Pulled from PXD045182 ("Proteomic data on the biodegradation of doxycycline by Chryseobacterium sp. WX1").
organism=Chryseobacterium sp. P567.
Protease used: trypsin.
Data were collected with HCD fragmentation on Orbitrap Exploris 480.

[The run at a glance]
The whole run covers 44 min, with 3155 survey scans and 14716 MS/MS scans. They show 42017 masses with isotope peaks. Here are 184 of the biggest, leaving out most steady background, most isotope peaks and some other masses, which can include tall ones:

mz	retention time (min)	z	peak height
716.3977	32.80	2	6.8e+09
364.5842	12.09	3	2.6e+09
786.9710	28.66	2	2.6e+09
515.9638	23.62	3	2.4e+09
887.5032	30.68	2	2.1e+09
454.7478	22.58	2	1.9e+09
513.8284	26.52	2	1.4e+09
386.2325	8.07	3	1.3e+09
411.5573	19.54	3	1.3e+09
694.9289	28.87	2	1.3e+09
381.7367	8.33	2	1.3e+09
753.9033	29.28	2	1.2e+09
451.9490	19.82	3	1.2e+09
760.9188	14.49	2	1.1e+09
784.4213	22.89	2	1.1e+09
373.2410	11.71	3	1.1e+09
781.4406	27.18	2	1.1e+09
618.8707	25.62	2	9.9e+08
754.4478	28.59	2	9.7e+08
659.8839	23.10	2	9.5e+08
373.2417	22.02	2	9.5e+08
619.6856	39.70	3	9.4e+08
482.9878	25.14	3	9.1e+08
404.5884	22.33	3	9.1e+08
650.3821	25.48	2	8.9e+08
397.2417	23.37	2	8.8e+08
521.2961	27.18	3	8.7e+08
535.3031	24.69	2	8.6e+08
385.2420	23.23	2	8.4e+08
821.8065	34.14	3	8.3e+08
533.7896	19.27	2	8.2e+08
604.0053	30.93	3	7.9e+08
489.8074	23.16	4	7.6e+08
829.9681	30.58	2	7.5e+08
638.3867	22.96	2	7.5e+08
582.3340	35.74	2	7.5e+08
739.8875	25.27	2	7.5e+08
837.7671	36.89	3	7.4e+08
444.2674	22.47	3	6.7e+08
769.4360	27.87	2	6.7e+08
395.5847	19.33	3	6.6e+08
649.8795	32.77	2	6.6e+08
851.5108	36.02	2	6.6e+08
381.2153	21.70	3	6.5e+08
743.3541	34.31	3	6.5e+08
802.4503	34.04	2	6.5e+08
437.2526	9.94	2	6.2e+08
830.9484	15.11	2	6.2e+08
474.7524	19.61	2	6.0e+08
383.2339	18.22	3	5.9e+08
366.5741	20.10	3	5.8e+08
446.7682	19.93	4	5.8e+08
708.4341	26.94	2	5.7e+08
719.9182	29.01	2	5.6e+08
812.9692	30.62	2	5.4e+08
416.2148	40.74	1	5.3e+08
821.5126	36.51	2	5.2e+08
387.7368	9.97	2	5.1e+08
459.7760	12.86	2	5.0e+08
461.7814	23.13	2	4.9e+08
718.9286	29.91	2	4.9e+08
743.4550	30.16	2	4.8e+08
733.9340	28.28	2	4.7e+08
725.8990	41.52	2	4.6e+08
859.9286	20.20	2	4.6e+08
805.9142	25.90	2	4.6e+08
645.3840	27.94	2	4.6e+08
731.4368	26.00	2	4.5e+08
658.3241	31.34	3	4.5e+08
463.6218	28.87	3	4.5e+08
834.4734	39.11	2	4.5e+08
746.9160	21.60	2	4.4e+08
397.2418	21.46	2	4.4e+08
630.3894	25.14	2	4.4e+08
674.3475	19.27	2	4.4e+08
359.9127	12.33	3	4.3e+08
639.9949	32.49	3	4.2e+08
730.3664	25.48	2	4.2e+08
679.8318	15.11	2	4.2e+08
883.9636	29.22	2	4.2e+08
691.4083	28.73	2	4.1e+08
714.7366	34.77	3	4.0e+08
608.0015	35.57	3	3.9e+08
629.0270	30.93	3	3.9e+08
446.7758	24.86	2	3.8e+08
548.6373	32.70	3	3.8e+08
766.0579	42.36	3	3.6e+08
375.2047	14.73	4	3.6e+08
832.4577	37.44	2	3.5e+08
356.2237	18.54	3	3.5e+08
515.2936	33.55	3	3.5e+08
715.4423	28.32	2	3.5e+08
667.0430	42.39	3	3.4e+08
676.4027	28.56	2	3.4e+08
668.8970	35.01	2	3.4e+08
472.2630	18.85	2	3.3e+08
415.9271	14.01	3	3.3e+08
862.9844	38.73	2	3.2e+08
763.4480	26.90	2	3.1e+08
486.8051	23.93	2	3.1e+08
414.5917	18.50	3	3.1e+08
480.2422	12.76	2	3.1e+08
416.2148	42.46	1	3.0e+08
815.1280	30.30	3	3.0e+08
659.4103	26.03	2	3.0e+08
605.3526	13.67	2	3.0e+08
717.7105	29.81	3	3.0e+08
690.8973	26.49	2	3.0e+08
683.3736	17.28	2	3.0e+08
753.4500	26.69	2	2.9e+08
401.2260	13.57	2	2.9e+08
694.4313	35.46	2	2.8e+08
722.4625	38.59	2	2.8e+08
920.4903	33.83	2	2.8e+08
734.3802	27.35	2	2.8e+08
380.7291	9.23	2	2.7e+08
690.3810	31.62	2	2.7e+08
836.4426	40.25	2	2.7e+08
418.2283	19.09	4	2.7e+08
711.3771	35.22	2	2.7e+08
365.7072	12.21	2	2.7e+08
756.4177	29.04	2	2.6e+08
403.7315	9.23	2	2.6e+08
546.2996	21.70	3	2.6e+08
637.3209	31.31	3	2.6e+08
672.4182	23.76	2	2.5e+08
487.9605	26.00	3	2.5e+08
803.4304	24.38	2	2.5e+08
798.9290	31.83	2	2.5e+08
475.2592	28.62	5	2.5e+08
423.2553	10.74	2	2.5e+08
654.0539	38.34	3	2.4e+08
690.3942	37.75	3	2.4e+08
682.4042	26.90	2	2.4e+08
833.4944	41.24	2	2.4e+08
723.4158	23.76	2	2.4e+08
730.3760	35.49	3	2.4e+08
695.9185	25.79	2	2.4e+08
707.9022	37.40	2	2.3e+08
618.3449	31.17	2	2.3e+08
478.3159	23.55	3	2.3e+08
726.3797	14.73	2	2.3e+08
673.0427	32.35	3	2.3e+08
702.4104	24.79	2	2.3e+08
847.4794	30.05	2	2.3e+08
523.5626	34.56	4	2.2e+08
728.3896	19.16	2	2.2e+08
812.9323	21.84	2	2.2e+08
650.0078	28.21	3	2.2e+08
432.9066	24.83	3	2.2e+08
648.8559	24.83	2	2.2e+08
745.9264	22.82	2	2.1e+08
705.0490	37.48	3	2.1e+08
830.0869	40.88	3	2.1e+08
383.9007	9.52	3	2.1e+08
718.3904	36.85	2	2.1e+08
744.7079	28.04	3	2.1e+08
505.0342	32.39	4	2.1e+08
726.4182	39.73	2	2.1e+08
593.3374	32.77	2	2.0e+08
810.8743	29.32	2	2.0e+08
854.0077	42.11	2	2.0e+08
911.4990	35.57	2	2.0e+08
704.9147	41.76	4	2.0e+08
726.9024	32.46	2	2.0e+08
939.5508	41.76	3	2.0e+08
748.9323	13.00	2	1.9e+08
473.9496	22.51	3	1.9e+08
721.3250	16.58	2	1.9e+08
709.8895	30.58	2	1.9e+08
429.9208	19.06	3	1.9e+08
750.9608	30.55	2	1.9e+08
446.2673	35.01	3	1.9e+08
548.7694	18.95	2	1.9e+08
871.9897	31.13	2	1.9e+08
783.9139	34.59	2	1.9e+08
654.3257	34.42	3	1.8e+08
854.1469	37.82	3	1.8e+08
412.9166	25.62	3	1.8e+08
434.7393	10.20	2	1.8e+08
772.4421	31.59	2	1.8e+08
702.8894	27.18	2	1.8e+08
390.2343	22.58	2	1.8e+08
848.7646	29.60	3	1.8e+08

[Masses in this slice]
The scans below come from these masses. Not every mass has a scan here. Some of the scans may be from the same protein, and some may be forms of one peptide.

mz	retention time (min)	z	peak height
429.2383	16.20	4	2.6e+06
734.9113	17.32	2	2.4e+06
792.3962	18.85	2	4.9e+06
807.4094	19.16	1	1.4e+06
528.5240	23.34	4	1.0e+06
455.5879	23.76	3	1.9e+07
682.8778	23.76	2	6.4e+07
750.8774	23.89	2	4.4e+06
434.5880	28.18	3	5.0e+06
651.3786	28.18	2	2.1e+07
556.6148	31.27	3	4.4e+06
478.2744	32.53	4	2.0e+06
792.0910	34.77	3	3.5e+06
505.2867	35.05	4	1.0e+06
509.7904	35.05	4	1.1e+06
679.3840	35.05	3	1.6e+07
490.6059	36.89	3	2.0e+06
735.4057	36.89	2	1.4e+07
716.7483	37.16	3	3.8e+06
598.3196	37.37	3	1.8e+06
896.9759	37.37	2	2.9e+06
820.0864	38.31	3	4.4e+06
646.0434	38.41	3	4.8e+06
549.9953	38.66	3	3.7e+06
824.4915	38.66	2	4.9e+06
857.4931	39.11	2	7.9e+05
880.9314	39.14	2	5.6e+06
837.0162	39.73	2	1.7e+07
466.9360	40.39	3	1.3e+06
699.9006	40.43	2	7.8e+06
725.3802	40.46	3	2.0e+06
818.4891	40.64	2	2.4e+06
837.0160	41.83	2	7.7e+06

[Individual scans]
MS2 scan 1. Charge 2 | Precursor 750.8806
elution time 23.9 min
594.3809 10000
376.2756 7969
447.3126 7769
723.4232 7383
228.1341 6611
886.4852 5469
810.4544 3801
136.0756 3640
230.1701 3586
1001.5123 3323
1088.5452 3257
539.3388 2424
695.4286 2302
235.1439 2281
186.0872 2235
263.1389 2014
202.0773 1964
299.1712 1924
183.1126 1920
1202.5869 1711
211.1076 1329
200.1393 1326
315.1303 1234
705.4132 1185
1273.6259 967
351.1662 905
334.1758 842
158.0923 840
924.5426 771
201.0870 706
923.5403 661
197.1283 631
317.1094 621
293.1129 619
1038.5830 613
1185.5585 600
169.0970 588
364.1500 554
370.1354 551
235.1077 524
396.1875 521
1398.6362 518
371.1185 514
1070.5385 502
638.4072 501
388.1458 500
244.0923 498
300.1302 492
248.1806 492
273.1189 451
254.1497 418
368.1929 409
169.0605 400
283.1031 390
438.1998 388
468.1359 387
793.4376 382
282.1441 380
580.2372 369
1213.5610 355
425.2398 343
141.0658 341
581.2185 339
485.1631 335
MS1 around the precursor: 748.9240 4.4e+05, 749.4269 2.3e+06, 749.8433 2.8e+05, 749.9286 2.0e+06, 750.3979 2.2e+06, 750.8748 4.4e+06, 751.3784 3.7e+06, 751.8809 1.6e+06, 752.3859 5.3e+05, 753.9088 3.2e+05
Putative peptide: LNANSDYEFAK(tmt)
Confidence: very strong, 99%
Source protein: DUF255 domain-containing protein (EU348_04125, A0A411DJ40, Chryseobacterium indologenes)
Peak labels: imm Y (136.0756); internal-NA-CO (158.0923); internal-NA (186.0872); a2 (200.1393); b2-NH3 (211.1076); b2 (228.1341); whole tag (230.1701); internal-ANS (273.1189); b3-NH3 (282.1441); internal-YE (293.1129); b3 (299.1712); internal-NAN (300.1302); internal-NSD (317.1094); y1 (376.2756); internal-ANSD (388.1458); b4-NH3 (396.1875); y2 (447.3126); y3 (594.3809); y4-H2O (705.4132); y4 (723.4232); y5 (886.4852); y6 (1001.5123); y7-H2O (1070.5385); y7 (1088.5452); y8-NH3 (1185.5585); y8 (1202.5869); y9 (1273.6259)

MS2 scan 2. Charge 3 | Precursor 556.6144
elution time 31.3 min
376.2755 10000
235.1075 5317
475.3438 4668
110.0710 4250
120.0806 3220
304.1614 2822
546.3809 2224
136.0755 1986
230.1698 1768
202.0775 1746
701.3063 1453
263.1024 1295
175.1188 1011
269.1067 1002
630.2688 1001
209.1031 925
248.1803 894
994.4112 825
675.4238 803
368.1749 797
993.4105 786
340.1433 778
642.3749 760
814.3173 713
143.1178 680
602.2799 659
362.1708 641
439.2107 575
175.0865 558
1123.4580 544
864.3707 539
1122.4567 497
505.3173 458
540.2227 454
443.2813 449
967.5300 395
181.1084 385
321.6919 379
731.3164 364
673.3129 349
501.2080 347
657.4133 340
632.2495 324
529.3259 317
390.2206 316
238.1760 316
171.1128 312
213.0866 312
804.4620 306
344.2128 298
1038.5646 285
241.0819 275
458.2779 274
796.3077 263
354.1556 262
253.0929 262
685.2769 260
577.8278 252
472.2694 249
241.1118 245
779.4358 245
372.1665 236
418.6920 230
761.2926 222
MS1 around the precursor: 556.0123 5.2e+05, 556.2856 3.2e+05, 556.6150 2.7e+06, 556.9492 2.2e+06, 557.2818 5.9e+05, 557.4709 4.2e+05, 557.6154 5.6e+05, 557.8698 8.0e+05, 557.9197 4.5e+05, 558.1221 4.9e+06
Putative peptide: DFVMHAYEEAVK(tmt)
Confidence: very strong, 99%
Source protein: S-adenosylmethionine:tRNA ribosyltransferase-isomerase (queA, A0A1Z3W2J3, Chryseobacterium indologenes)
Peak labels: imm H (110.0710); imm F (120.0806); imm Y (136.0755); internal-AV-CO (143.1178); internal-AV (171.1128); internal-HA-CO (181.1084); internal-HA (209.1031); whole tag (230.1698); a2 (235.1075); y2++ (238.1760); internal-MH-CO (241.1118); b2 (263.1024); internal-MH (269.1067); internal-MHA (340.1433); b3 (362.1708); internal-VMH (368.1749); internal-HAY (372.1665); y1 (376.2755); internal-VMHA (439.2107); y2 (475.3438); internal-HAYE (501.2080); y3 (546.3809); b5 (630.2688); y4-H2O (657.4133); a6 (673.3129); y4 (675.4238); b6 (701.3063); y5 (804.4620); b7 (864.3707); y6 (967.5300); b8 (993.4105); b8 isotope (994.4112); y7 (1038.5646); b9 (1122.4567); b9 isotope (1123.4580)

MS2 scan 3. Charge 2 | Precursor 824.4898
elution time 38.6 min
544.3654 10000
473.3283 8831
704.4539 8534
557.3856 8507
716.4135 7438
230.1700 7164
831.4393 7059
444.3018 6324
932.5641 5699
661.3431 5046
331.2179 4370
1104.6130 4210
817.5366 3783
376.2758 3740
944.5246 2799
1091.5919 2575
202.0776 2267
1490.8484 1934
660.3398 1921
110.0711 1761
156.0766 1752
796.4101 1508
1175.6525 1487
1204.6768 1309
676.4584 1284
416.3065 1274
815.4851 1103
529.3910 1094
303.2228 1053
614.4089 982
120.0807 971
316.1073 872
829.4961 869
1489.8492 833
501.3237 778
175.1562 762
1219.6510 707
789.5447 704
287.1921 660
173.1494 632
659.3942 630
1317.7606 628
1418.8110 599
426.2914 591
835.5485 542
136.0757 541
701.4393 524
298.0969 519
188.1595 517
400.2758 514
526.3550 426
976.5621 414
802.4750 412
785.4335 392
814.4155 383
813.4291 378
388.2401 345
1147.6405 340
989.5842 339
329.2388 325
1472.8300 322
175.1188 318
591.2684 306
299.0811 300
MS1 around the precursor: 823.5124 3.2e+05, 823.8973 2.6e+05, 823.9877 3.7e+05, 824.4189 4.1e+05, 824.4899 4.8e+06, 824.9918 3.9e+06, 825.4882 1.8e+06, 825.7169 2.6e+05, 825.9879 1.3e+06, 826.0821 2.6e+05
Putative peptide: (tmt)-TLLFIN(deam)GDAPK(tmt)
Confidence: very strong, 99%
Source protein: Thiamine diphosphokinase (EU348_04860, A0A411DJH4, Chryseobacterium indologenes)
Peak labels: imm F (120.0807); whole tag (230.1700); a1 (303.2228); b1 (331.2179); y1 (376.2758); a2 (416.3065); b2-H2O (426.2914); b2 (444.3018); y2 (473.3283); y3-H2O (526.3550); a3 (529.3910); y3 (544.3654); b3 (557.3856); y4 (659.3942); a4 (676.4584); b4 (704.4539); y5 (716.4135); a5 (789.5447); y6-H2O (813.4291); y6-NH3 (814.4155); p-H2O++ (815.4851); b5 (817.5366); y6 (831.4393); b6 (932.5641); y7 (944.5246); b7 (989.5842); y8 (1091.5919); b8 (1104.6130); b9 (1175.6525); y9 (1204.6768); y10 (1317.7606)

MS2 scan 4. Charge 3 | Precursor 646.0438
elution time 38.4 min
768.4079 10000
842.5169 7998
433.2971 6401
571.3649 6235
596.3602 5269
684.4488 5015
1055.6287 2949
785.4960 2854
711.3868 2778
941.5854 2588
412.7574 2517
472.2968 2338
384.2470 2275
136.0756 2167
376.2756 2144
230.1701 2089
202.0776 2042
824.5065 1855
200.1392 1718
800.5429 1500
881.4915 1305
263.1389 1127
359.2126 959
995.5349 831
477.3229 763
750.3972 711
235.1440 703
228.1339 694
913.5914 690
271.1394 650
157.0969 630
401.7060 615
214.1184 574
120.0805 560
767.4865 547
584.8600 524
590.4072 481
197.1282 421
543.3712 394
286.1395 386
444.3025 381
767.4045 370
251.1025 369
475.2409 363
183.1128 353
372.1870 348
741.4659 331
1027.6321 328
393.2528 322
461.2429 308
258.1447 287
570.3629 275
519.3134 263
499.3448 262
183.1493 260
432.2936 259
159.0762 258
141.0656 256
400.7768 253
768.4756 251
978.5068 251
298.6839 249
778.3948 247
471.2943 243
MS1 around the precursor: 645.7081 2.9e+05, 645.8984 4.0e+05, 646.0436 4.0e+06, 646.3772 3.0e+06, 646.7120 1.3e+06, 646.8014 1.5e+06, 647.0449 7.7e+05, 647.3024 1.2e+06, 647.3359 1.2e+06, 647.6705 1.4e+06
Putative peptide: (tmt)-EIVLTGVNIGDYGK(tmt)
Confidence: very strong, 99%
Source protein: Threonylcarbamoyladenosine tRNA methylthiotransferase MtaB (mtaB, A0AAD1DXD4, Chryseobacterium indologenes)
Peak labels: imm Y (136.0756); internal-TG-H2O (141.0656); internal-GV (157.0969); internal-TG (159.0762); internal-NI-CO (200.1392); internal-VN (214.1184); internal-NI (228.1339); whole tag (230.1701); internal-TGV (258.1447); internal-GVN (271.1394); internal-IGD (286.1395); y3++ (298.6839); b1 (359.2126); internal-TGVN (372.1870); y1 (376.2756); y2 (433.2971); a2 (444.3025); b2 (472.2968); a3 (543.3712); b3 (571.3649); y3 (596.3602); b4 (684.4488); y4 (711.3868); y5-H2O (750.3972); b5-H2O (767.4865); y5 (768.4079); b5 (785.4960); b6-H2O (824.5065); b6 (842.5169); y6 (881.4915); a7 (913.5914); b7 (941.5854); y7-NH3 (978.5068); y7 (995.5349); a8 (1027.6321); b8 (1055.6287)

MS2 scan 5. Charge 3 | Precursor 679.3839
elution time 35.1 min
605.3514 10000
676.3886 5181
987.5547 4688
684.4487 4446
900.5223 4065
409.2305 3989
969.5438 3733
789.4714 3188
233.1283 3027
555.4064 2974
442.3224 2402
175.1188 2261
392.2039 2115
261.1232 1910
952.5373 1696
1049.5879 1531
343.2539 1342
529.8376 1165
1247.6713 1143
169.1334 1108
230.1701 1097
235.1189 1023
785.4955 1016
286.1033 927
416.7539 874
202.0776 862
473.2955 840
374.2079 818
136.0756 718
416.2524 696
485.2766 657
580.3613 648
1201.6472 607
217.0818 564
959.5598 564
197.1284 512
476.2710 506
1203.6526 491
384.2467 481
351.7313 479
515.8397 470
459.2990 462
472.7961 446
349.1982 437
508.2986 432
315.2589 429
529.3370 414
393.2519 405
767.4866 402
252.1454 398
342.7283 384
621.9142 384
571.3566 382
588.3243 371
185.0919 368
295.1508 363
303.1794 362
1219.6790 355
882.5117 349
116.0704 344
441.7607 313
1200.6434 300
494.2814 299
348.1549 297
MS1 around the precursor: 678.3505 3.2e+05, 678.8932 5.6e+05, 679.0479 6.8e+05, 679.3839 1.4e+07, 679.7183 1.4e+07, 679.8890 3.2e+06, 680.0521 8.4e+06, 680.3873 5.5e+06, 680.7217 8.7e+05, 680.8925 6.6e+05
Putative peptide: (tmt)-IVLETDSPYLAPVPHR
Confidence: very strong, 99%
Source protein: TatD family deoxyribonuclease (EU348_16930, A0A411DQW3, Chryseobacterium indologenes)
Peak labels: imm Y (136.0756); internal-PV-CO (169.1334); y1 (175.1188); internal-SP (185.0919); internal-PV (197.1284); internal-TD (217.0818); whole tag (230.1701); internal-PY-CO (233.1283); internal-PH (235.1189); internal-PY (261.1232); y2-NH3 (295.1508); y5++ (303.1794); a1 (315.2589); b1 (343.2539); internal-SPY (348.1549); internal-PYL (374.2079); y3-NH3 (392.2039); y3 (409.2305); b2 (442.3224); y4 (508.2986); b3 (555.4064); y5-NH3 (588.3243); y5 (605.3514); y6 (676.3886); b4 (684.4487); b5-H2O (767.4866); b5 (785.4955); y7 (789.4714); b6-H2O (882.5117); b6 (900.5223); y8 (952.5373); a7 (959.5598); b7-H2O (969.5438); b7 (987.5547); y9 (1049.5879); a9 (1219.6790); b9 (1247.6713)

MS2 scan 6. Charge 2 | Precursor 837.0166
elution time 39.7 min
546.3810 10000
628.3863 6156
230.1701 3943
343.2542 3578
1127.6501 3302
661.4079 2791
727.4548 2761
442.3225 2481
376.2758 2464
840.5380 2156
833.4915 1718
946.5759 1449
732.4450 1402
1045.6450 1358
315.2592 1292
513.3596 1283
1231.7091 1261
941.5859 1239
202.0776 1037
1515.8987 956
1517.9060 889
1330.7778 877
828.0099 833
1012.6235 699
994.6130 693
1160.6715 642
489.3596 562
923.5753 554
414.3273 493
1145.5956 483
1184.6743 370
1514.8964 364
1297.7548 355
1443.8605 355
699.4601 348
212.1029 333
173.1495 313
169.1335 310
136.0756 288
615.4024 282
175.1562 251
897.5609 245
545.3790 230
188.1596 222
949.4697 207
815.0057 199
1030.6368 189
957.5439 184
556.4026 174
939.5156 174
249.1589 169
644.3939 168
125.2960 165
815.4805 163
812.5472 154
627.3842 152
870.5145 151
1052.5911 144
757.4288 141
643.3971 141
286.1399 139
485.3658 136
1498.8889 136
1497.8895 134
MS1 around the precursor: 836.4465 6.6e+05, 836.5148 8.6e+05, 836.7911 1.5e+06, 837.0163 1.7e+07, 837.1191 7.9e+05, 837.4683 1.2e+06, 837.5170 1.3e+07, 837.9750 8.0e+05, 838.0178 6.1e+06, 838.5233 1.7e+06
Putative peptide: (tmt)-LVADVLTAN(deam)GIK(tmt)
Confidence: very strong, 99%
Source protein: Phosphoglucomutase (AOB46_12755, A0A0N0IVM6, Chryseobacterium indologenes)
Peak labels: whole tag (230.1701); internal-VAD (286.1399); a1 (315.2592); b1 (343.2542); y1 (376.2758); a2 (414.3273); b2 (442.3225); a3 (485.3658); y2 (489.3596); b3 (513.3596); y3 (546.3810); b4 (628.3863); y4-H2O (643.3971); y4 (661.4079); a5 (699.4601); b5 (727.4548); y5 (732.4450); a6 (812.5472); y6-H2O (815.4805); p-H2O++ (828.0099); y6 (833.4915); b6 (840.5380); b7-H2O (923.5753); b7 (941.5859); y7 (946.5759); b8-H2O (994.6130); b8 (1012.6235); y8 (1045.6450); b9 (1127.6501); y9 (1160.6715); b10 (1184.6743); y10 (1231.7091); b11 (1297.7548); y11 (1330.7778)

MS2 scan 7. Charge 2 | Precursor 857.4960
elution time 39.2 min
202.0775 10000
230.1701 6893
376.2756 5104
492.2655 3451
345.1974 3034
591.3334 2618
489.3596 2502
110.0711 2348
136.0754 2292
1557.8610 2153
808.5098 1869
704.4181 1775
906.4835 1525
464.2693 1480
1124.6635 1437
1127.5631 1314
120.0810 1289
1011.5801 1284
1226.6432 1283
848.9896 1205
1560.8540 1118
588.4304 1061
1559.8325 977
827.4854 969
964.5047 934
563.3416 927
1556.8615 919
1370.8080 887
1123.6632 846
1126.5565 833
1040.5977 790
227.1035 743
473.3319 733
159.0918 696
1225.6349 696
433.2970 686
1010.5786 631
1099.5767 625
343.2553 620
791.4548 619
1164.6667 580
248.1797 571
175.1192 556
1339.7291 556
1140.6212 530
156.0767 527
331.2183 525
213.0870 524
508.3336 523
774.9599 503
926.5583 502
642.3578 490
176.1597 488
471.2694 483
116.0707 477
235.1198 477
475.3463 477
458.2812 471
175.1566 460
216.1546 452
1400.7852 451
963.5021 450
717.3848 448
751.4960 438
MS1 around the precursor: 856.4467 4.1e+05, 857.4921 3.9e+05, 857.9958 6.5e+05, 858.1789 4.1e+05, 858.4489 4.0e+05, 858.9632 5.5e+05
Putative peptide: (tmt)-DFVLSDGYVLK(tmt)
Confidence: very strong, 99%
Source protein: Ribonuclease Z (rnz, A0A411DLG1, Chryseobacterium indologenes)
Peak labels: imm F (120.0810); imm Y (136.0754); whole tag (230.1701); b1 (345.1974); y1 (376.2756); a2 (464.2693); y2 (489.3596); b2 (492.2655); a3 (563.3416); y3 (588.4304); b3 (591.3334); b4 (704.4181); y4 (751.4960); b5 (791.4548); y5 (808.5098); p-NH3++ (848.9896); b6 (906.4835); b7 (963.5021); y7 (1010.5786); y8 (1123.6632); b8 (1126.5565); b9 (1225.6349)

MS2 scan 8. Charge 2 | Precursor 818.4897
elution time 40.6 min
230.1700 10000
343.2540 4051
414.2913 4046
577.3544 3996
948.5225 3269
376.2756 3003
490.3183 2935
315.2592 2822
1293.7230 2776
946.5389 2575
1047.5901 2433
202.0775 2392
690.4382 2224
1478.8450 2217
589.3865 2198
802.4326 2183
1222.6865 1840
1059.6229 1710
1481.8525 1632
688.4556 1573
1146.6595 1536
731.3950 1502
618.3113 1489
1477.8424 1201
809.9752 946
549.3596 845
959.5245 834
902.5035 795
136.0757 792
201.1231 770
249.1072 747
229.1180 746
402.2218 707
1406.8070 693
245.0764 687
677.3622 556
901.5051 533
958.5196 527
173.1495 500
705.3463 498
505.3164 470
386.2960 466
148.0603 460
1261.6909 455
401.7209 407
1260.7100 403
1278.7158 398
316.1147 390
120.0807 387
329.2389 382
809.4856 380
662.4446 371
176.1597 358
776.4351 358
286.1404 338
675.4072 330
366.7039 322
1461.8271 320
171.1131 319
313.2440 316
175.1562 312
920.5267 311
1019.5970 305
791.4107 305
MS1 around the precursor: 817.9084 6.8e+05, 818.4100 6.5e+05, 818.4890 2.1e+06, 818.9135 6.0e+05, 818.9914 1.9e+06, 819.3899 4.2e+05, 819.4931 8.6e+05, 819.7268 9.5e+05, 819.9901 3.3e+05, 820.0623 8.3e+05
Putative peptide: (tmt)-IAYLEDLVNK(tmt)
Confidence: weak, 40%
Alternatives: (tmt)-AIYLEDLVNK(tmt) (very weak, 35%)
Peak labels, assuming the first: imm Y (136.0757); internal-DL-CO (201.1231); internal-DL (229.1180); whole tag (230.1700); internal-ED (245.0764); a1 (315.2592); b1 (343.2540); y1 (376.2756); a2 (386.2960); b2 (414.2913); y2 (490.3183); a3 (549.3596); b3 (577.3544); y3 (589.3865); a4 (662.4446); b4 (690.4382); p-H2O++ (809.4856); p-NH3++ (809.9752); y6 (946.5389); a7 (1019.5970); b7 (1047.5901); y7 (1059.6229); b8 (1146.6595); y8 (1222.6865); b9 (1260.7100); y9 (1293.7230)

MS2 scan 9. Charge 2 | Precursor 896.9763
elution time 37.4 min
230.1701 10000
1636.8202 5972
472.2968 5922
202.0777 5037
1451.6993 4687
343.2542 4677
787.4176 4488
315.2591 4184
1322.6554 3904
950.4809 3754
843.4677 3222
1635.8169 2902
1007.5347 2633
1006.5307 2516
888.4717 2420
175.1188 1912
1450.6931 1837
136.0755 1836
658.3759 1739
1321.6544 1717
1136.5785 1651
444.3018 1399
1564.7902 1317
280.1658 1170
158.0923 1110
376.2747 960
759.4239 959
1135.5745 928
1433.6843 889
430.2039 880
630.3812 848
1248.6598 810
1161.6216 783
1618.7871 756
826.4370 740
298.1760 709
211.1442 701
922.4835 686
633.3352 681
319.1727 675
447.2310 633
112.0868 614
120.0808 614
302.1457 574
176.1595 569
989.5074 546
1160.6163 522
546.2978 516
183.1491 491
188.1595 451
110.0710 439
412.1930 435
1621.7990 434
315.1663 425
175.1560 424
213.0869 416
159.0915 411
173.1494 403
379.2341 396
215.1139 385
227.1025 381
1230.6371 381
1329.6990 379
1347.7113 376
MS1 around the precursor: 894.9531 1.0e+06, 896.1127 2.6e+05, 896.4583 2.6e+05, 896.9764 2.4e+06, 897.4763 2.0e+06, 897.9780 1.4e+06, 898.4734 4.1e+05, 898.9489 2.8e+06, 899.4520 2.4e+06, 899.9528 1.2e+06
Putative peptide: (tmt)-IEWEYPLSVQSGR
Confidence: very strong, 99%
Source protein: M1 family peptidase (EU348_19955, A0A411DSI4, Chryseobacterium indologenes)
Peak labels: imm R-NH3 (112.0868); imm Y (136.0755); y1-NH3 (158.0923); imm W (159.0915); y1 (175.1188); internal-PL-CO (183.1491); internal-PL (211.1442); y2-NH3 (215.1139); whole tag (230.1701); internal-PLS-H2O (280.1658); internal-PLS (298.1760); y3-NH3 (302.1457); internal-SVQ (315.1663); a1 (315.2591); y3 (319.1727); b1 (343.2542); y4-NH3 (430.2039); a2 (444.3018); y4 (447.2310); b2 (472.2968); y5 (546.2978); a3 (630.3812); y6 (633.3352); b3 (658.3759); a4 (759.4239); b4 (787.4176); y8-NH3 (826.4370); y8 (843.4677); a5 (922.4835); b5 (950.4809); y9-NH3 (989.5074); y9 (1006.5307); y9 isotope (1007.5347); y10 (1135.5745); b7 (1160.6163); y11 (1321.6544); y12 (1450.6931)

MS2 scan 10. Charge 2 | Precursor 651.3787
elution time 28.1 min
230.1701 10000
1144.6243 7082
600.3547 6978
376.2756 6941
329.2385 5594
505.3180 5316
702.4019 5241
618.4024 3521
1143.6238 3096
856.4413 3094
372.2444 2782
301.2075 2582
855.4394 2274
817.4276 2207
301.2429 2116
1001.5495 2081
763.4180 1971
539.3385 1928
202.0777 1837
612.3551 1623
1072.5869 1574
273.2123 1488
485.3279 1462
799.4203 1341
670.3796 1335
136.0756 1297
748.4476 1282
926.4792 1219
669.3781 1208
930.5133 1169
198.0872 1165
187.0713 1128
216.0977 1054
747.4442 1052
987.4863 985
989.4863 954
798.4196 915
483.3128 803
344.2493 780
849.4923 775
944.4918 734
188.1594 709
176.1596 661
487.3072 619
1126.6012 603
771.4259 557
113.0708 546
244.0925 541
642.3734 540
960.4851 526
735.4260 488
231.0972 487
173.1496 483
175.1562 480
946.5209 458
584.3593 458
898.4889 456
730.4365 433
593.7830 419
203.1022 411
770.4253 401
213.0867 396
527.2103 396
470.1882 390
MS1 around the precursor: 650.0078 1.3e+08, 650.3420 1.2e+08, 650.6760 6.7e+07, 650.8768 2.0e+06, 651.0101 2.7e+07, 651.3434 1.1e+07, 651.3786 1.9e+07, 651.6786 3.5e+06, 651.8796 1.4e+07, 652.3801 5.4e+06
Putative peptide: (tmt)-AALDYYK(tmt)
Confidence: very strong, 99%
Source protein: DUF255 domain-containing protein (EU348_04125, A0A411DJ40, Chryseobacterium indologenes)
Peak labels: imm Y (136.0756); whole tag (230.1701); a1 (273.2123); b1 (301.2075); a2 (344.2493); b2 (372.2444); y1 (376.2756); b3 (485.3279); y2 (539.3385); b4 (600.3547); p-H2O++ (642.3734); y3 (702.4019); a5 (735.4260); b5 (763.4180); y4-H2O (799.4203); y4 (817.4276); a6 (898.4889); b6 (926.4792); y5 (930.5133); y6 (1001.5495)
Probable co-eluting peptide: (tmt)-VPGEGEGMNTELEK(tmt) (3+), giving b3 (483.3128); y2 (505.3180); b4 (612.3551); y3 (618.4024); b5 (669.3781); y4 (747.4442); b6 (798.4196); b7 (855.4394)

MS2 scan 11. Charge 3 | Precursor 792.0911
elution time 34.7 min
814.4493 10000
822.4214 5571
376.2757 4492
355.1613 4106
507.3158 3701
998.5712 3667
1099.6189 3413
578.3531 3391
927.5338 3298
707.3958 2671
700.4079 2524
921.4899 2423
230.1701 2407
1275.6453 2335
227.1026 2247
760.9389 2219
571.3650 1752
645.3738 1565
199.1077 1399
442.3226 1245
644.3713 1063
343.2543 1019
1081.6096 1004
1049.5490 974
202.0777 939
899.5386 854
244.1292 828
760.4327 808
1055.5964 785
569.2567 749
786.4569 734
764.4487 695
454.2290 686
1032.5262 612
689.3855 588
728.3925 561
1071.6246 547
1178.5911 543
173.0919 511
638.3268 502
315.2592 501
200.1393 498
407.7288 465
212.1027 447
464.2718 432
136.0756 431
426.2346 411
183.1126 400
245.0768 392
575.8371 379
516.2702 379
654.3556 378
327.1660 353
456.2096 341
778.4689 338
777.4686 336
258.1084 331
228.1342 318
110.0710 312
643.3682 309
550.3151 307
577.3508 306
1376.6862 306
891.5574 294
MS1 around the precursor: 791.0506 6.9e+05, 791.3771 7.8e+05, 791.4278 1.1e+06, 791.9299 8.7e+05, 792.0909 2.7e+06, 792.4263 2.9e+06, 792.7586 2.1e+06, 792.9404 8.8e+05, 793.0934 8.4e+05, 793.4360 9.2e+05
Putative peptide: (tmt)-IVEENIATPEQVDEAMK(tmt)
Confidence: very strong, 99%
Source protein: 3-hydroxybutyryl-CoA dehydrogenase (EU348_20055, A0A411DSK1, Chryseobacterium indologenes)
Peak labels: internal-AT (173.0919); internal-TP (199.1077); internal-NI-CO (200.1393); internal-PE (227.1026); internal-NI (228.1342); whole tag (230.1701); internal-DE (245.0768); internal-EQ (258.1084); a1 (315.2592); b1 (343.2543); internal-PEQ (355.1613); y1 (376.2757); b2 (442.3226); internal-PEQV (454.2290); internal-TPEQ (456.2096); y2 (507.3158); y7-H2O++ (516.2702); internal-PEQVD (569.2567); b3 (571.3650); y3 (578.3531); y9++ (638.3268); y4-H2O (689.3855); b4 (700.4079); y4 (707.3958); a5 (786.4569); b5 (814.4493); y5 (822.4214); a6 (899.5386); y6 (921.4899); b6 (927.5338); b7 (998.5712); y7-NH3 (1032.5262); y7 (1049.5490); a8 (1071.6246); b8-H2O (1081.6096); b8 (1099.6189); y8 (1178.5911); y9 (1275.6453); y10 (1376.6862)

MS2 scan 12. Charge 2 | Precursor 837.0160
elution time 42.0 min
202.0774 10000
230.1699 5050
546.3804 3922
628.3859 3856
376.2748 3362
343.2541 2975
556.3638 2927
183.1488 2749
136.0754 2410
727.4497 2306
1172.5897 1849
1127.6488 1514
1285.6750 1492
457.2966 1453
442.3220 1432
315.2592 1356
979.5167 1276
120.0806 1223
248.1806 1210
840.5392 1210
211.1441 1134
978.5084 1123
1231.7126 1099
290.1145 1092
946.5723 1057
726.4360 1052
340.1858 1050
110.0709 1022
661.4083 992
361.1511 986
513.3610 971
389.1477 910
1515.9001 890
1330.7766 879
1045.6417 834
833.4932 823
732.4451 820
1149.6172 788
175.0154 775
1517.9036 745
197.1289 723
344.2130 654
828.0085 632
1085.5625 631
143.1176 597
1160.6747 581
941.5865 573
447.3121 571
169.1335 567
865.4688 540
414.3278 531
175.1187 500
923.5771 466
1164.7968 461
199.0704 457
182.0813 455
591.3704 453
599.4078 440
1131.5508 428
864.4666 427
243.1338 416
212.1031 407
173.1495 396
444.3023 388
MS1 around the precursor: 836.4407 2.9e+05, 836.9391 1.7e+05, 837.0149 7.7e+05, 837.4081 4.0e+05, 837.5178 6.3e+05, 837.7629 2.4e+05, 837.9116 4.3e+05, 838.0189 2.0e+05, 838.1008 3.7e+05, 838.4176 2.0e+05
Same precursor as scan 6, but 2 min later. Recurring here: scan 6's y4, y5, y6, y7, y8, y9, y10 and y11.
Putative peptide: (tmt)-LVADVLTAN(deam)GIK(tmt)
Confidence: very strong, 99%
Source protein: Phosphoglucomutase (AOB46_12755, A0A0N0IVM6, Chryseobacterium indologenes)
Peak labels: whole tag (230.1699); a1 (315.2592); b1 (343.2541); y1 (376.2748); a2 (414.3278); b2 (442.3220); b3 (513.3610); y3 (546.3804); b4 (628.3859); y4 (661.4083); b5 (727.4497); y5 (732.4451); p-H2O++ (828.0085); y6 (833.4932); b6 (840.5392); b7-H2O (923.5771); b7 (941.5865); y7 (946.5723); y8 (1045.6417); b9 (1127.6488); y9 (1160.6747); y10 (1231.7126); y11 (1330.7766)

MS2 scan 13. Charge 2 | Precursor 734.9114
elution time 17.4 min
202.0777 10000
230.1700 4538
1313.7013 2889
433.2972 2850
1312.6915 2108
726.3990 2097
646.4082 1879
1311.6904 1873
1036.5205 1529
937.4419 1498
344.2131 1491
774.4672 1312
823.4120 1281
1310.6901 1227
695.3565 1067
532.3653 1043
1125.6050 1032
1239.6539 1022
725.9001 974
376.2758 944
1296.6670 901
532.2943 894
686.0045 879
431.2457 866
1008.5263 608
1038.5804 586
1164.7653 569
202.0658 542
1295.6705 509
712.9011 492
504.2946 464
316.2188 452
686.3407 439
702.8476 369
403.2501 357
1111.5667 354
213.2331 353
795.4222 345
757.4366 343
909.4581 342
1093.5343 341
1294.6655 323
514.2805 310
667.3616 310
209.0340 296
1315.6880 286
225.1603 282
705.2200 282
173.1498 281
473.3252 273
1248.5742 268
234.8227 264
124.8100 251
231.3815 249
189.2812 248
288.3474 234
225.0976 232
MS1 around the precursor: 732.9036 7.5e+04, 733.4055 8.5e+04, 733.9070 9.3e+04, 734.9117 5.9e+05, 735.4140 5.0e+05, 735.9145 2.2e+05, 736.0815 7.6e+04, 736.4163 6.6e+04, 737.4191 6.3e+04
Putative peptide: (tmt)-NSTYQNVGK(tmt)
Confidence: very strong, 99%
Source protein: Phosphoglucomutase (AOB46_12755, A0A0N0IVM6, Chryseobacterium indologenes)
Peak labels: whole tag (230.1700); a1 (316.2188); b1 (344.2131); y1 (376.2758); a2 (403.2501); b2 (431.2457); y2 (433.2972); a3 (504.2946); b3-H2O (514.2805); b3 (532.2943); y3 (532.3653); y4 (646.4082); a4 (667.3616); b4 (695.3565); p-H2O++ (725.9001); p-NH3++ (726.3990); y5-NH3 (757.4366); y5 (774.4672); a5 (795.4222); b5 (823.4120); a7 (1008.5263); b7 (1036.5205); y7 (1038.5804); y8 (1125.6050)

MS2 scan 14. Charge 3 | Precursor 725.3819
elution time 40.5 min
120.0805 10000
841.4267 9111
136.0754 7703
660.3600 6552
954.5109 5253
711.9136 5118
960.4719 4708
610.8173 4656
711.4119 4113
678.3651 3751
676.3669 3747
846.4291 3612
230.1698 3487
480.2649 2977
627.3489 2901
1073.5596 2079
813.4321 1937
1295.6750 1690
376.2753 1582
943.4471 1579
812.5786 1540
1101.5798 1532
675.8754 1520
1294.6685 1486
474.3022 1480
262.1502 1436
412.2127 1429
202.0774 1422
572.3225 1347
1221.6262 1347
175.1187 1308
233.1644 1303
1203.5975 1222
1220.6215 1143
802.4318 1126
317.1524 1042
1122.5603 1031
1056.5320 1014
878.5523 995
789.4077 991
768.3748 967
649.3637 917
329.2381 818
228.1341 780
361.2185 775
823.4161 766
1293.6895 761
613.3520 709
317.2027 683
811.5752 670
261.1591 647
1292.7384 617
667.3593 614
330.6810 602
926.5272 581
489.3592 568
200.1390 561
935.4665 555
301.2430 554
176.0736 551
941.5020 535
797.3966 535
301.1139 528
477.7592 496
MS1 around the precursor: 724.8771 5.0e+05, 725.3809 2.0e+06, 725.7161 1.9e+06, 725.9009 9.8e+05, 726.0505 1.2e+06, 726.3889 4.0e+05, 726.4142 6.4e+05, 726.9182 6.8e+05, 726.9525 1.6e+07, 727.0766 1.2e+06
Putative peptide: (tmt)-SYPTYLFLNGEGELVSR
Confidence: very strong, 99%
Source protein: DUF255 domain-containing protein (EU348_04125, A0A411DJ40, Chryseobacterium indologenes)
Peak labels: imm F (120.0805); imm Y (136.0754); y1 (175.1187); internal-LN-CO (200.1390); internal-LN (228.1341); whole tag (230.1698); internal-LF-CO (233.1644); internal-LF (261.1591); y2 (262.1502); internal-NGE (301.1139); b1 (317.2027); y3 (361.2185); y4 (474.3022); b2 (480.2649); y11++ (610.8173); y6 (660.3600); y12++ (667.3593); b4 (678.3651); y7 (789.4077); a5 (813.4321); b5-H2O (823.4161); b5 (841.4267); y8 (846.4291); y9-NH3 (943.4471); b6 (954.5109); y9 (960.4719); y10-NH3 (1056.5320); y10 (1073.5596); b7 (1101.5798); y11-NH3 (1203.5975); y11 (1220.6215); y11 isotope (1221.6262)

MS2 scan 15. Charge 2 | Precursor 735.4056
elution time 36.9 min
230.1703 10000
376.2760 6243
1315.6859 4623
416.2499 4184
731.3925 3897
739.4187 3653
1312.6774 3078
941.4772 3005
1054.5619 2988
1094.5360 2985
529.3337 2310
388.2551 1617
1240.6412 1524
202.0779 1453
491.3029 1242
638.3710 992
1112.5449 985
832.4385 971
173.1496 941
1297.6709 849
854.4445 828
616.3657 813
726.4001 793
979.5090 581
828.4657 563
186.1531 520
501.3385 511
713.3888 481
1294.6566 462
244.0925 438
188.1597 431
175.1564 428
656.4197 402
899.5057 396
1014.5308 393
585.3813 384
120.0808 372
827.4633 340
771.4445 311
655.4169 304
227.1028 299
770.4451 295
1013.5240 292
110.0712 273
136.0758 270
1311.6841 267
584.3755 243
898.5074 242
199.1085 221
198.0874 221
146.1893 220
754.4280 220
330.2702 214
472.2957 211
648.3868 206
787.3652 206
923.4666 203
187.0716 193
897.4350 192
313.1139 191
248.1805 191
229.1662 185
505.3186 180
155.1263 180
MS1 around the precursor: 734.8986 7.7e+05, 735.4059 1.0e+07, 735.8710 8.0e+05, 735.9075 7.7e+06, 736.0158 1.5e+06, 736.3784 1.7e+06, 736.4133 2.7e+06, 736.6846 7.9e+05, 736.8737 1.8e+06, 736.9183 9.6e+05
Putative peptide: (tmt)-WLSDTFDK(tmt)
Confidence: very strong, 99%
Source protein: Phosphoglucomutase (AOB46_12755, A0A0N0IVM6, Chryseobacterium indologenes)
Peak labels: imm F (120.0808); whole tag (230.1703); y1 (376.2760); a1 (388.2551); b1 (416.2499); y2 (491.3029); a2 (501.3385); b2 (529.3337); b3 (616.3657); y3 (638.3710); b4-H2O (713.3888); p-H2O++ (726.4001); b4 (731.3925); y4 (739.4187); b5 (832.4385); y5 (854.4445); y6-H2O (923.4666); y6 (941.4772); b6 (979.5090); y7 (1054.5619); b7 (1094.5360)

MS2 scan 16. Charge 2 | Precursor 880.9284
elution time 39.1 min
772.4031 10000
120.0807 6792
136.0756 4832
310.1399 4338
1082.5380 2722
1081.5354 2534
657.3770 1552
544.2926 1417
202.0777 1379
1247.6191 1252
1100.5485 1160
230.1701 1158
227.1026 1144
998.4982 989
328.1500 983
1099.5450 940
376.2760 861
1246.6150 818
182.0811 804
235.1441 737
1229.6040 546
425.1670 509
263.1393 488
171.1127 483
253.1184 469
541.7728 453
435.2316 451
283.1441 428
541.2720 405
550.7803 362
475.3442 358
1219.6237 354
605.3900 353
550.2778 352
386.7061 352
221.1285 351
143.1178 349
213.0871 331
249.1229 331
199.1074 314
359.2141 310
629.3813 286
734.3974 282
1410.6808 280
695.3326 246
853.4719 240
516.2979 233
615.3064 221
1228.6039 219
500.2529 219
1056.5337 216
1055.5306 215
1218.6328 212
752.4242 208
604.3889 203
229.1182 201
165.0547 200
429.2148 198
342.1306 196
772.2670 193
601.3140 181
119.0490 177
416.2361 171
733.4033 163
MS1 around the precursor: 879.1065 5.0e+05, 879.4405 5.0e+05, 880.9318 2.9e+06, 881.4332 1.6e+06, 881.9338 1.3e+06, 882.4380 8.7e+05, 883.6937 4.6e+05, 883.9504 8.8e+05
Putative peptide: (tmt)-EGQIDPETFYVAY
Confidence: very strong, 99%
Source protein: M1 family peptidase (EU348_19955, A0A411DSI4, Chryseobacterium indologenes)
Peak labels: imm F (120.0807); imm Y (136.0756); internal-VA-CO (143.1178); internal-VA (171.1127); y1 (182.0811); internal-PE-CO (199.1074); internal-DP (213.0871); internal-TF-CO (221.1285); internal-PE (227.1026); internal-ID (229.1182); whole tag (230.1701); internal-YV-CO (235.1441); internal-TF (249.1229); y2 (253.1184); internal-YV (263.1393); internal-PET-H2O (310.1399); internal-PET (328.1500); internal-DPE (342.1306); b1 (359.2141); b2 (416.2361); a3 (516.2979); b3 (544.2926); a4 (629.3813); b4 (657.3770); b5 (772.4031); b7 (998.4982); b8-H2O (1081.5354); b8-H2O isotope (1082.5380); b8 (1099.5450); b8 isotope (1100.5485); b9-H2O (1228.6039); b9 (1246.6150); b9 isotope (1247.6191)

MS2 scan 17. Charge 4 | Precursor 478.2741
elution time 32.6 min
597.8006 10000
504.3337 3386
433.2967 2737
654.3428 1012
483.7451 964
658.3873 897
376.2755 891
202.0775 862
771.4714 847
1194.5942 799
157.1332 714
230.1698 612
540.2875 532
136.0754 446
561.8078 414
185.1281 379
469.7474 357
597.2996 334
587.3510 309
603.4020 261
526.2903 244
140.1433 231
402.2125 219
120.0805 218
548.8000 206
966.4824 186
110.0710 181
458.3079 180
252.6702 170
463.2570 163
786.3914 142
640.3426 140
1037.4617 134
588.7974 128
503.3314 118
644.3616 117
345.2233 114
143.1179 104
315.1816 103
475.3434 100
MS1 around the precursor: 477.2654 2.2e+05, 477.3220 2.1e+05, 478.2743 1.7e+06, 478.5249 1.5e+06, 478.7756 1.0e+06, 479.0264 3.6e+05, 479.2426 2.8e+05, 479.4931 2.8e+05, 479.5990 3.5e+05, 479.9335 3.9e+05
Putative peptide: (tmt)-RNESSYLDLVAGK(tmt)
Confidence: very strong, 99%
Source protein: TatD family deoxyribonuclease (EU348_16930, A0A411DQW3, Chryseobacterium indologenes)
Peak labels: imm Y (136.0754); whole tag (230.1698); y3++ (252.6702); b3++ (315.1816); y1 (376.2755); b5++ (402.2125); y2 (433.2967); b6++ (483.7451); y3 (504.3337); b7++ (540.2875); b8-H2O++ (588.7974); b8++ (597.8006); y4 (603.4020); b9++ (654.3428); b5-NH3 (786.3914); b6 (966.4824); b8 (1194.5942)

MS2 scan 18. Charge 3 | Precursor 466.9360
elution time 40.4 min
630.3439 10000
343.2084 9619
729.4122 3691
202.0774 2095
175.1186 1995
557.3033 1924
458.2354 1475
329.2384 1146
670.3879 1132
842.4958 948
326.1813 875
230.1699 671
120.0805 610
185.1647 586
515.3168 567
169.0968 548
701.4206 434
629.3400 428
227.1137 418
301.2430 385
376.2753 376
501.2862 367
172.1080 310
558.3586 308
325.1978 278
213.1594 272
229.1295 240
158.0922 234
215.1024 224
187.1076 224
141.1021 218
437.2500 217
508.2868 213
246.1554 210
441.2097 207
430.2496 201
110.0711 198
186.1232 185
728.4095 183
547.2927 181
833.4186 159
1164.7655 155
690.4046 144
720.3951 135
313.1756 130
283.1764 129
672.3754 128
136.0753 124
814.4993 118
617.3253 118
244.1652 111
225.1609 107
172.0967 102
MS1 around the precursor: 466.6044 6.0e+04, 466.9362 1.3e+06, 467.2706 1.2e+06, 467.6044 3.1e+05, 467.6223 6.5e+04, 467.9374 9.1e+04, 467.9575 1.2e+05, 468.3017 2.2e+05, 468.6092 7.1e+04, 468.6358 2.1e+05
Putative peptide: (tmt)-VWDVLVDPAR
Confidence: very strong, 99%
Source protein: S-adenosylmethionine:tRNA ribosyltransferase-isomerase (queA, A0A1Z3W2J3, Chryseobacterium indologenes)
Peak labels: internal-PA-CO (141.1021); y1-NH3 (158.0922); internal-PA (169.0968); y3++ (172.1080); y1 (175.1186); internal-VL-CO (185.1647); internal-DV-CO (187.1076); internal-VL (213.1594); internal-DV (215.1024); y2-NH3 (229.1295); whole tag (230.1699); y2 (246.1554); a1 (301.2430); y3-H2O (325.1978); y3-NH3 (326.1813); b1 (329.2384); y3 (343.2084); y4-NH3 (441.2097); y4 (458.2354); b2 (515.3168); y5 (557.3033); b3 (630.3439); y6 (670.3879); a4 (701.4206); b4 (729.4122); a5 (814.4993); b5 (842.4958)

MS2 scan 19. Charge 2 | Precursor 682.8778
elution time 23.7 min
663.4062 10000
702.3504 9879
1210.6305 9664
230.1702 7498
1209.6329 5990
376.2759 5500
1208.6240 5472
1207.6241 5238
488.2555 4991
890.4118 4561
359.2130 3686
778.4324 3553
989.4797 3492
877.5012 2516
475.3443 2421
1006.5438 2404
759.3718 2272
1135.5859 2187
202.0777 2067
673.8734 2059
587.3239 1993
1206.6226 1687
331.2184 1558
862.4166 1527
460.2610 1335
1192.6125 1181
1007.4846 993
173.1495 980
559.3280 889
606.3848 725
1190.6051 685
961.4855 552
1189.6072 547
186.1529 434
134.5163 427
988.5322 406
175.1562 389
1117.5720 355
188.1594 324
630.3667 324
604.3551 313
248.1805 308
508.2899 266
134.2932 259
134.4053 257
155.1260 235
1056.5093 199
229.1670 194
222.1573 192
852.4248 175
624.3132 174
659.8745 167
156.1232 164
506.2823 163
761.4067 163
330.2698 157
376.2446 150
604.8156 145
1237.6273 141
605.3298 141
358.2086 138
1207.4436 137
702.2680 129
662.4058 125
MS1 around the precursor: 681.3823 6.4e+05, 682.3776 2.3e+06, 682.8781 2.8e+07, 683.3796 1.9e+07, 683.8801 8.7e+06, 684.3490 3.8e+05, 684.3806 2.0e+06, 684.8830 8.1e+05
Putative peptide: (tmt)-EEVDGMVK(tmt)
Confidence: very strong, 99%
Source protein: Glyoxalase/bleomycin resistance/extradiol dioxygenase family protein (EU348_09750, A0A411DMD9, Chryseobacterium indologenes)
Peak labels: whole tag (230.1702); a1 (331.2184); b1 (359.2130); y1 (376.2759); a2 (460.2610); y2 (475.3443); b2 (488.2555); a3 (559.3280); b3 (587.3239); y3 (606.3848); y4 (663.4062); p-H2O++ (673.8734); b4 (702.3504); b5 (759.3718); y5-NH3 (761.4067); y5 (778.4324); a6 (862.4166); y6 (877.5012); b6 (890.4118); a7 (961.4855); y7-H2O (988.5322); b7 (989.4797); y7 (1006.5438)

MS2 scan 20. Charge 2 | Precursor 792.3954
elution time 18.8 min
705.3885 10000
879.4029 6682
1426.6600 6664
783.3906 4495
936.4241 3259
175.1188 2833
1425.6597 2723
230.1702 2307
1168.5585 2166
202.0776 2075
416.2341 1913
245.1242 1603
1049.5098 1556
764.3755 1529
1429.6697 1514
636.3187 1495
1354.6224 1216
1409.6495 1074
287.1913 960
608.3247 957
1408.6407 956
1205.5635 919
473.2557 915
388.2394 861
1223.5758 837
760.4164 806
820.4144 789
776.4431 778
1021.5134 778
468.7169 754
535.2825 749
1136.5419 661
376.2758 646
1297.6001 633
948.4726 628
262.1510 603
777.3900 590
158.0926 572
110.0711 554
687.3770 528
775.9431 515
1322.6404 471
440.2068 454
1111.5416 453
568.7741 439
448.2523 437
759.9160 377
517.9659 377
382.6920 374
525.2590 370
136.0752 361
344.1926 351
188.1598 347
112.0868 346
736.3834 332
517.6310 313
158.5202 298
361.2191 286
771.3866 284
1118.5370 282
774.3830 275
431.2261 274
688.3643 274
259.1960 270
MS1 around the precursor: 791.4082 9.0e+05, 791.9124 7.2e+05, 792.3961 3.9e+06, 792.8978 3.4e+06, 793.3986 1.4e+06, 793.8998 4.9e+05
Putative peptide: (tmt)-GEGYESGINSVSR
Confidence: weak, 45%
Alternatives: (tmt)-GEGYESGISNVSR (very weak, 30%)
Peak labels, assuming the first: imm R-NH3 (112.0868); imm Y (136.0752); y1-NH3 (158.0926); y1 (175.1188); whole tag (230.1702); y2-NH3 (245.1242); a1 (259.1960); y2 (262.1510); b1 (287.1913); y3-NH3 (344.1926); y3 (361.2191); a2 (388.2394); b2 (416.2341); y4-NH3 (431.2261); y4 (448.2523); b3 (473.2557); a4 (608.3247); b4 (636.3187); p-H2O++ (783.3906); y9 (948.4726); y10 (1111.5416); b9-H2O (1118.5370); b9 (1136.5419); y11 (1168.5585); b10-H2O (1205.5635); b10 (1223.5758); y12 (1297.6001); b11 (1322.6404)

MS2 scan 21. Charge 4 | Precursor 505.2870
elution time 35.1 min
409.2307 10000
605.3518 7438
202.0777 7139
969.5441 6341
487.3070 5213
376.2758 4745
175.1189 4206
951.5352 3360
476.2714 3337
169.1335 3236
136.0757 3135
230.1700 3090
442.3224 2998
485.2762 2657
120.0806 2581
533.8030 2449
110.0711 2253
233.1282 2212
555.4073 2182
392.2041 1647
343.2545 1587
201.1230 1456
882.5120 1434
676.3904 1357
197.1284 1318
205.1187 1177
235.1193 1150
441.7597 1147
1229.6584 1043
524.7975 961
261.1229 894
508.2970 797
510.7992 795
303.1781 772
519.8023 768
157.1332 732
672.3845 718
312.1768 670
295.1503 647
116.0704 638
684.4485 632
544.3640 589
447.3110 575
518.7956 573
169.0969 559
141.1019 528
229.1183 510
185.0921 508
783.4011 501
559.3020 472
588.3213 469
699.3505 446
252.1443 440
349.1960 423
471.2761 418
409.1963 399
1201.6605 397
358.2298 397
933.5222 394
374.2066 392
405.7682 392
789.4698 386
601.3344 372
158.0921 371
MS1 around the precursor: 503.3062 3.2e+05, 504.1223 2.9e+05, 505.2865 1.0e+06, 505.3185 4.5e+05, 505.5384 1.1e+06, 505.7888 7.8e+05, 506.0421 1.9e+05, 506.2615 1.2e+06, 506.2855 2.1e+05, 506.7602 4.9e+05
Compared with scan 5, the neutral mass is about 18.01 Da lighter. Recurring here: that scan's b4, y1, y3, y4, y5, y5++, y6 and y7. Moved by the same mass: scan 5's b6 to 882.5120, b7 to 969.5441, b9 to 1229.6584.
Putative peptide: (tmt)-IVLET(-h2o)DSPYLAPVPHR
Confidence: weak, 60%
Alternatives: (tmt)-IVLETD(-h2o)SPYLAPVPHR (very weak, 20%); (tmt)-IVLETDS(-h2o)PYLAPVPHR (very weak, 5%)
Source protein: TatD family deoxyribonuclease (EU348_16930, A0A411DQW3, Chryseobacterium indologenes)
Peak labels, assuming the first: imm H (110.0711); imm Y (136.0757); internal-AP-CO (141.1019); y1-NH3 (158.0921); internal-AP (169.0969); internal-PV-CO (169.1335); y1 (175.1189); internal-SP (185.0921); internal-PV (197.1284); y3++ (205.1187); whole tag (230.1700); internal-PY-CO (233.1282); internal-PH (235.1193); internal-PY (261.1229); y2-NH3 (295.1503); y5++ (303.1781); y2 (312.1768); b1 (343.2545); internal-PYL (374.2066); y3-NH3 (392.2041); y3 (409.2307); b2 (442.3224); y4 (508.2970); b3 (555.4073); y15+++ (559.3020); y5-NH3 (588.3213); y5 (605.3518); y6 (676.3904); b4 (684.4485); y7 (789.4698); b6 (882.5120); b7-H2O (951.5352); b7 (969.5441); a9 (1201.6605); b9 (1229.6584)

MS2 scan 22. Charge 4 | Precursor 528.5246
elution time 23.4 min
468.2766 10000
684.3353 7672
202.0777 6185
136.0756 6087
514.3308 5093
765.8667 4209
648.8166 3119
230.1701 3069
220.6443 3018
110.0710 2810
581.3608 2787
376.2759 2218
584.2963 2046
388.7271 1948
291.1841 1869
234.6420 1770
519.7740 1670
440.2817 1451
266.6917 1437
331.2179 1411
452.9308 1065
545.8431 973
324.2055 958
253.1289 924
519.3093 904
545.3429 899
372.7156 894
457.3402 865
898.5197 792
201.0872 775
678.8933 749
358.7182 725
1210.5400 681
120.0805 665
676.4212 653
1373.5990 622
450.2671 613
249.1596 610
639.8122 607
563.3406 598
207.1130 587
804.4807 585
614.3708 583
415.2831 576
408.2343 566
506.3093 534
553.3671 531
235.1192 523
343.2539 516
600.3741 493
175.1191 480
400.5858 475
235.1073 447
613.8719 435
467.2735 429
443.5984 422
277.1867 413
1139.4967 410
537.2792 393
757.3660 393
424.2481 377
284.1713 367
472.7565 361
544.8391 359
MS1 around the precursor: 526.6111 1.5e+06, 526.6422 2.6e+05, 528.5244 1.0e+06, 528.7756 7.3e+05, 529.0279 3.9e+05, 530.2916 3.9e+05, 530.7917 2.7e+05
Putative peptide: (tmt)-THLYAEEFDEDRK(tmt)
Confidence: very strong, 99%
Source protein: TatD family deoxyribonuclease (EU348_16930, A0A411DQW3, Chryseobacterium indologenes)
Peak labels: imm H (110.0710); imm F (120.0805); imm Y (136.0756); internal-AE (201.0872); internal-YA-CO (207.1130); whole tag (230.1701); b2++ (234.6420); internal-YA (235.1073); y2++ (266.6917); b3++ (291.1841); y3++ (324.2055); b1 (331.2179); b4++ (372.7156); y1 (376.2759); y4++ (388.7271); b5++ (408.2343); a2 (440.2817); b2-H2O (450.2671); b2 (468.2766); b6++ (472.7565); y6++ (519.7740); b7++ (537.2792); a3 (553.3671); b3 (581.3608); y7++ (584.2963); y8-H2O++ (639.8122); y8++ (648.8166); y9++ (684.3353); y10++ (765.8667)

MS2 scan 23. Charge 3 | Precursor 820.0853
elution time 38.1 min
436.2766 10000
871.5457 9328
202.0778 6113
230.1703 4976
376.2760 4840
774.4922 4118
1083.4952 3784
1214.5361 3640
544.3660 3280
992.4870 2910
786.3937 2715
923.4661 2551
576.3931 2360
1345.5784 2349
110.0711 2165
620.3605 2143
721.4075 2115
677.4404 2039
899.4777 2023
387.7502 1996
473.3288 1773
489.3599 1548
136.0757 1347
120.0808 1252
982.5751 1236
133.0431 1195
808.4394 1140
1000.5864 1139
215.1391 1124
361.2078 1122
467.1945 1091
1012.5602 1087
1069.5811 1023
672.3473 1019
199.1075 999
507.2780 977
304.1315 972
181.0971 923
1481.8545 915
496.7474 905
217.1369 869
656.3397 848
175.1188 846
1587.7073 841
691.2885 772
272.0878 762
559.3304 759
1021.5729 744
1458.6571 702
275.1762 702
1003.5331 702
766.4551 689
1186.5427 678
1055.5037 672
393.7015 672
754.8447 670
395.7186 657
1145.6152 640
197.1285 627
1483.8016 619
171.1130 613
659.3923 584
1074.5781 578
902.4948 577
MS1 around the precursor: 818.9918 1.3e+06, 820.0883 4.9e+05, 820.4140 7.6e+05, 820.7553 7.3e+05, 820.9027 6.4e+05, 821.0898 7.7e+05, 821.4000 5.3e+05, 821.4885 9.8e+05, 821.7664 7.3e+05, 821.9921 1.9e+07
Putative peptide: (tmt)-YNITSDC(cam)MMIEPPTSLK(tmt)
Confidence: very strong, 99%
Source protein: Lipoprotein (EU348_05975, A0A411DK64, Chryseobacterium indologenes)
Peak labels: imm C(cam) (133.0431); imm Y (136.0757); internal-PT-CO (171.1130); internal-PT-H2O (181.0971); internal-IT-H2O (197.1285); internal-PT (199.1075); internal-IT (215.1391); whole tag (230.1703); y1 (376.2760); y5++ (387.7502); y6++ (436.2766); y2 (489.3599); b2 (507.2780); y3 (576.3931); b3 (620.3605); y4 (677.4404); b4 (721.4075); y5 (774.4922); b5 (808.4394); y6 (871.5457); b6 (923.4661); y7-H2O (982.5751); y7 (1000.5864); a7 (1055.5037); b7 (1083.4952); a8 (1186.5427); b8 (1214.5361); b9 (1345.5784); b10 (1458.6571); b11 (1587.7073)

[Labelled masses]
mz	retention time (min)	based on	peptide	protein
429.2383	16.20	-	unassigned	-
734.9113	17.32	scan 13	(tmt)-NSTYQNVGK(tmt)	Phosphoglucomutase (A0A0N0IVM6)
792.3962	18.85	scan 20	(tmt)-GEGYESGINSVSR (only a guess)	-
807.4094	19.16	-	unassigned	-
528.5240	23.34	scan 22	(tmt)-THLYAEEFDEDRK(tmt)	TatD family deoxyribonuclease (A0A411DQW3)
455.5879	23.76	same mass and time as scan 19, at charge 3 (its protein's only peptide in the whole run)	(tmt)-EEVDGMVK(tmt)	Glyoxalase/bleomycin resistance/extradiol dioxygenase family protein (A0A411DMD9) (rests on one peptide)
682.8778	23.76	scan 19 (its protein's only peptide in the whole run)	(tmt)-EEVDGMVK(tmt)	Glyoxalase/bleomycin resistance/extradiol dioxygenase family protein (A0A411DMD9) (rests on one peptide)
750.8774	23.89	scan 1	LNANSDYEFAK(tmt)	DUF255 domain-containing protein (A0A411DJ40)
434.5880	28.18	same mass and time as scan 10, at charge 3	(tmt)-AALDYYK(tmt)	DUF255 domain-containing protein (A0A411DJ40)
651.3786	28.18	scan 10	(tmt)-AALDYYK(tmt)	DUF255 domain-containing protein (A0A411DJ40)
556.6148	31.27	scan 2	DFVMHAYEEAVK(tmt)	queA
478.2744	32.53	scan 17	(tmt)-RNESSYLDLVAGK(tmt)	TatD family deoxyribonuclease (A0A411DQW3)
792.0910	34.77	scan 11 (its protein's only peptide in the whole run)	(tmt)-IVEENIATPEQVDEAMK(tmt)	3-hydroxybutyryl-CoA dehydrogenase (A0A411DSK1) (rests on one peptide)
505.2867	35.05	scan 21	(tmt)-IVLET(-h2o)DSPYLAPVPHR (site uncertain)	TatD family deoxyribonuclease (A0A411DQW3)
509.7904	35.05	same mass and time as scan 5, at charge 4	(tmt)-IVLETDSPYLAPVPHR	TatD family deoxyribonuclease (A0A411DQW3)
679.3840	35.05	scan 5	(tmt)-IVLETDSPYLAPVPHR	TatD family deoxyribonuclease (A0A411DQW3)
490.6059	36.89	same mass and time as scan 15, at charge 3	(tmt)-WLSDTFDK(tmt)	Phosphoglucomutase (A0A0N0IVM6)
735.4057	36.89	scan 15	(tmt)-WLSDTFDK(tmt)	Phosphoglucomutase (A0A0N0IVM6)
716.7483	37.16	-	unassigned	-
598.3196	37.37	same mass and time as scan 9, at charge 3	(tmt)-IEWEYPLSVQSGR	M1 family peptidase (A0A411DSI4)
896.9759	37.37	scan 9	(tmt)-IEWEYPLSVQSGR	M1 family peptidase (A0A411DSI4)
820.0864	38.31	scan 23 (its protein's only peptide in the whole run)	(tmt)-YNITSDC(cam)MMIEPPTSLK(tmt)	Lipoprotein (A0A411DK64) (rests on one peptide)
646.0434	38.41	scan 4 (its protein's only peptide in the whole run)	(tmt)-EIVLTGVNIGDYGK(tmt)	mtaB (rests on one peptide)
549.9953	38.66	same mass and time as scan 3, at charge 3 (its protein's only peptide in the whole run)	(tmt)-TLLFIN(deam)GDAPK(tmt)	Thiamine diphosphokinase (A0A411DJH4) (rests on one peptide)
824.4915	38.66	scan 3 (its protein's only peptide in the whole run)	(tmt)-TLLFIN(deam)GDAPK(tmt)	Thiamine diphosphokinase (A0A411DJH4) (rests on one peptide)
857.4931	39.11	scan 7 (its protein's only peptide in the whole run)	(tmt)-DFVLSDGYVLK(tmt)	rnz (rests on one peptide)
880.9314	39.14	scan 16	(tmt)-EGQIDPETFYVAY	M1 family peptidase (A0A411DSI4)
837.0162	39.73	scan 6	(tmt)-LVADVLTAN(deam)GIK(tmt)	Phosphoglucomutase (A0A0N0IVM6)
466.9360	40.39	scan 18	(tmt)-VWDVLVDPAR	queA
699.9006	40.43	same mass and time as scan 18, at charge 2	(tmt)-VWDVLVDPAR	queA
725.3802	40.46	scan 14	(tmt)-SYPTYLFLNGEGELVSR	DUF255 domain-containing protein (A0A411DJ40)
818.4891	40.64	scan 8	(tmt)-IAYLEDLVNK(tmt) (only a guess)	-
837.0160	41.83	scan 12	(tmt)-LVADVLTAN(deam)GIK(tmt)	Phosphoglucomutase (A0A0N0IVM6)

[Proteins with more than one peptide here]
- Scans 1, 10 and 14: 3 peptides of DUF255 domain-containing protein (EU348_04125, A0A411DJ40, Chryseobacterium indologenes). These scans cover residues 99-115, 162-172 and 293-299 of its 391 residues.
- Scans 2 and 18: 2 peptides of S-adenosylmethionine:tRNA ribosyltransferase-isomerase (queA, A0A1Z3W2J3, Chryseobacterium indologenes). These scans cover residues 93-102 and 323-334 of its 349 residues.
- Scans 5, 17, 21 and 22: 3 peptides of TatD family deoxyribonuclease (EU348_16930, A0A411DQW3, Chryseobacterium indologenes). These scans cover residues 6-18, 198-213 and 216-228 of its 253 residues.
- Scans 6, 12, 13 and 15: 3 peptides of Phosphoglucomutase (AOB46_12755, A0A0N0IVM6, Chryseobacterium indologenes). These scans cover residues 10-17, 103-114 and 211-219 of its 571 residues.
- Scans 9 and 16: 2 peptides of M1 family peptidase (EU348_19955, A0A411DSI4, Chryseobacterium indologenes). These scans cover residues 155-180 of its 621 residues.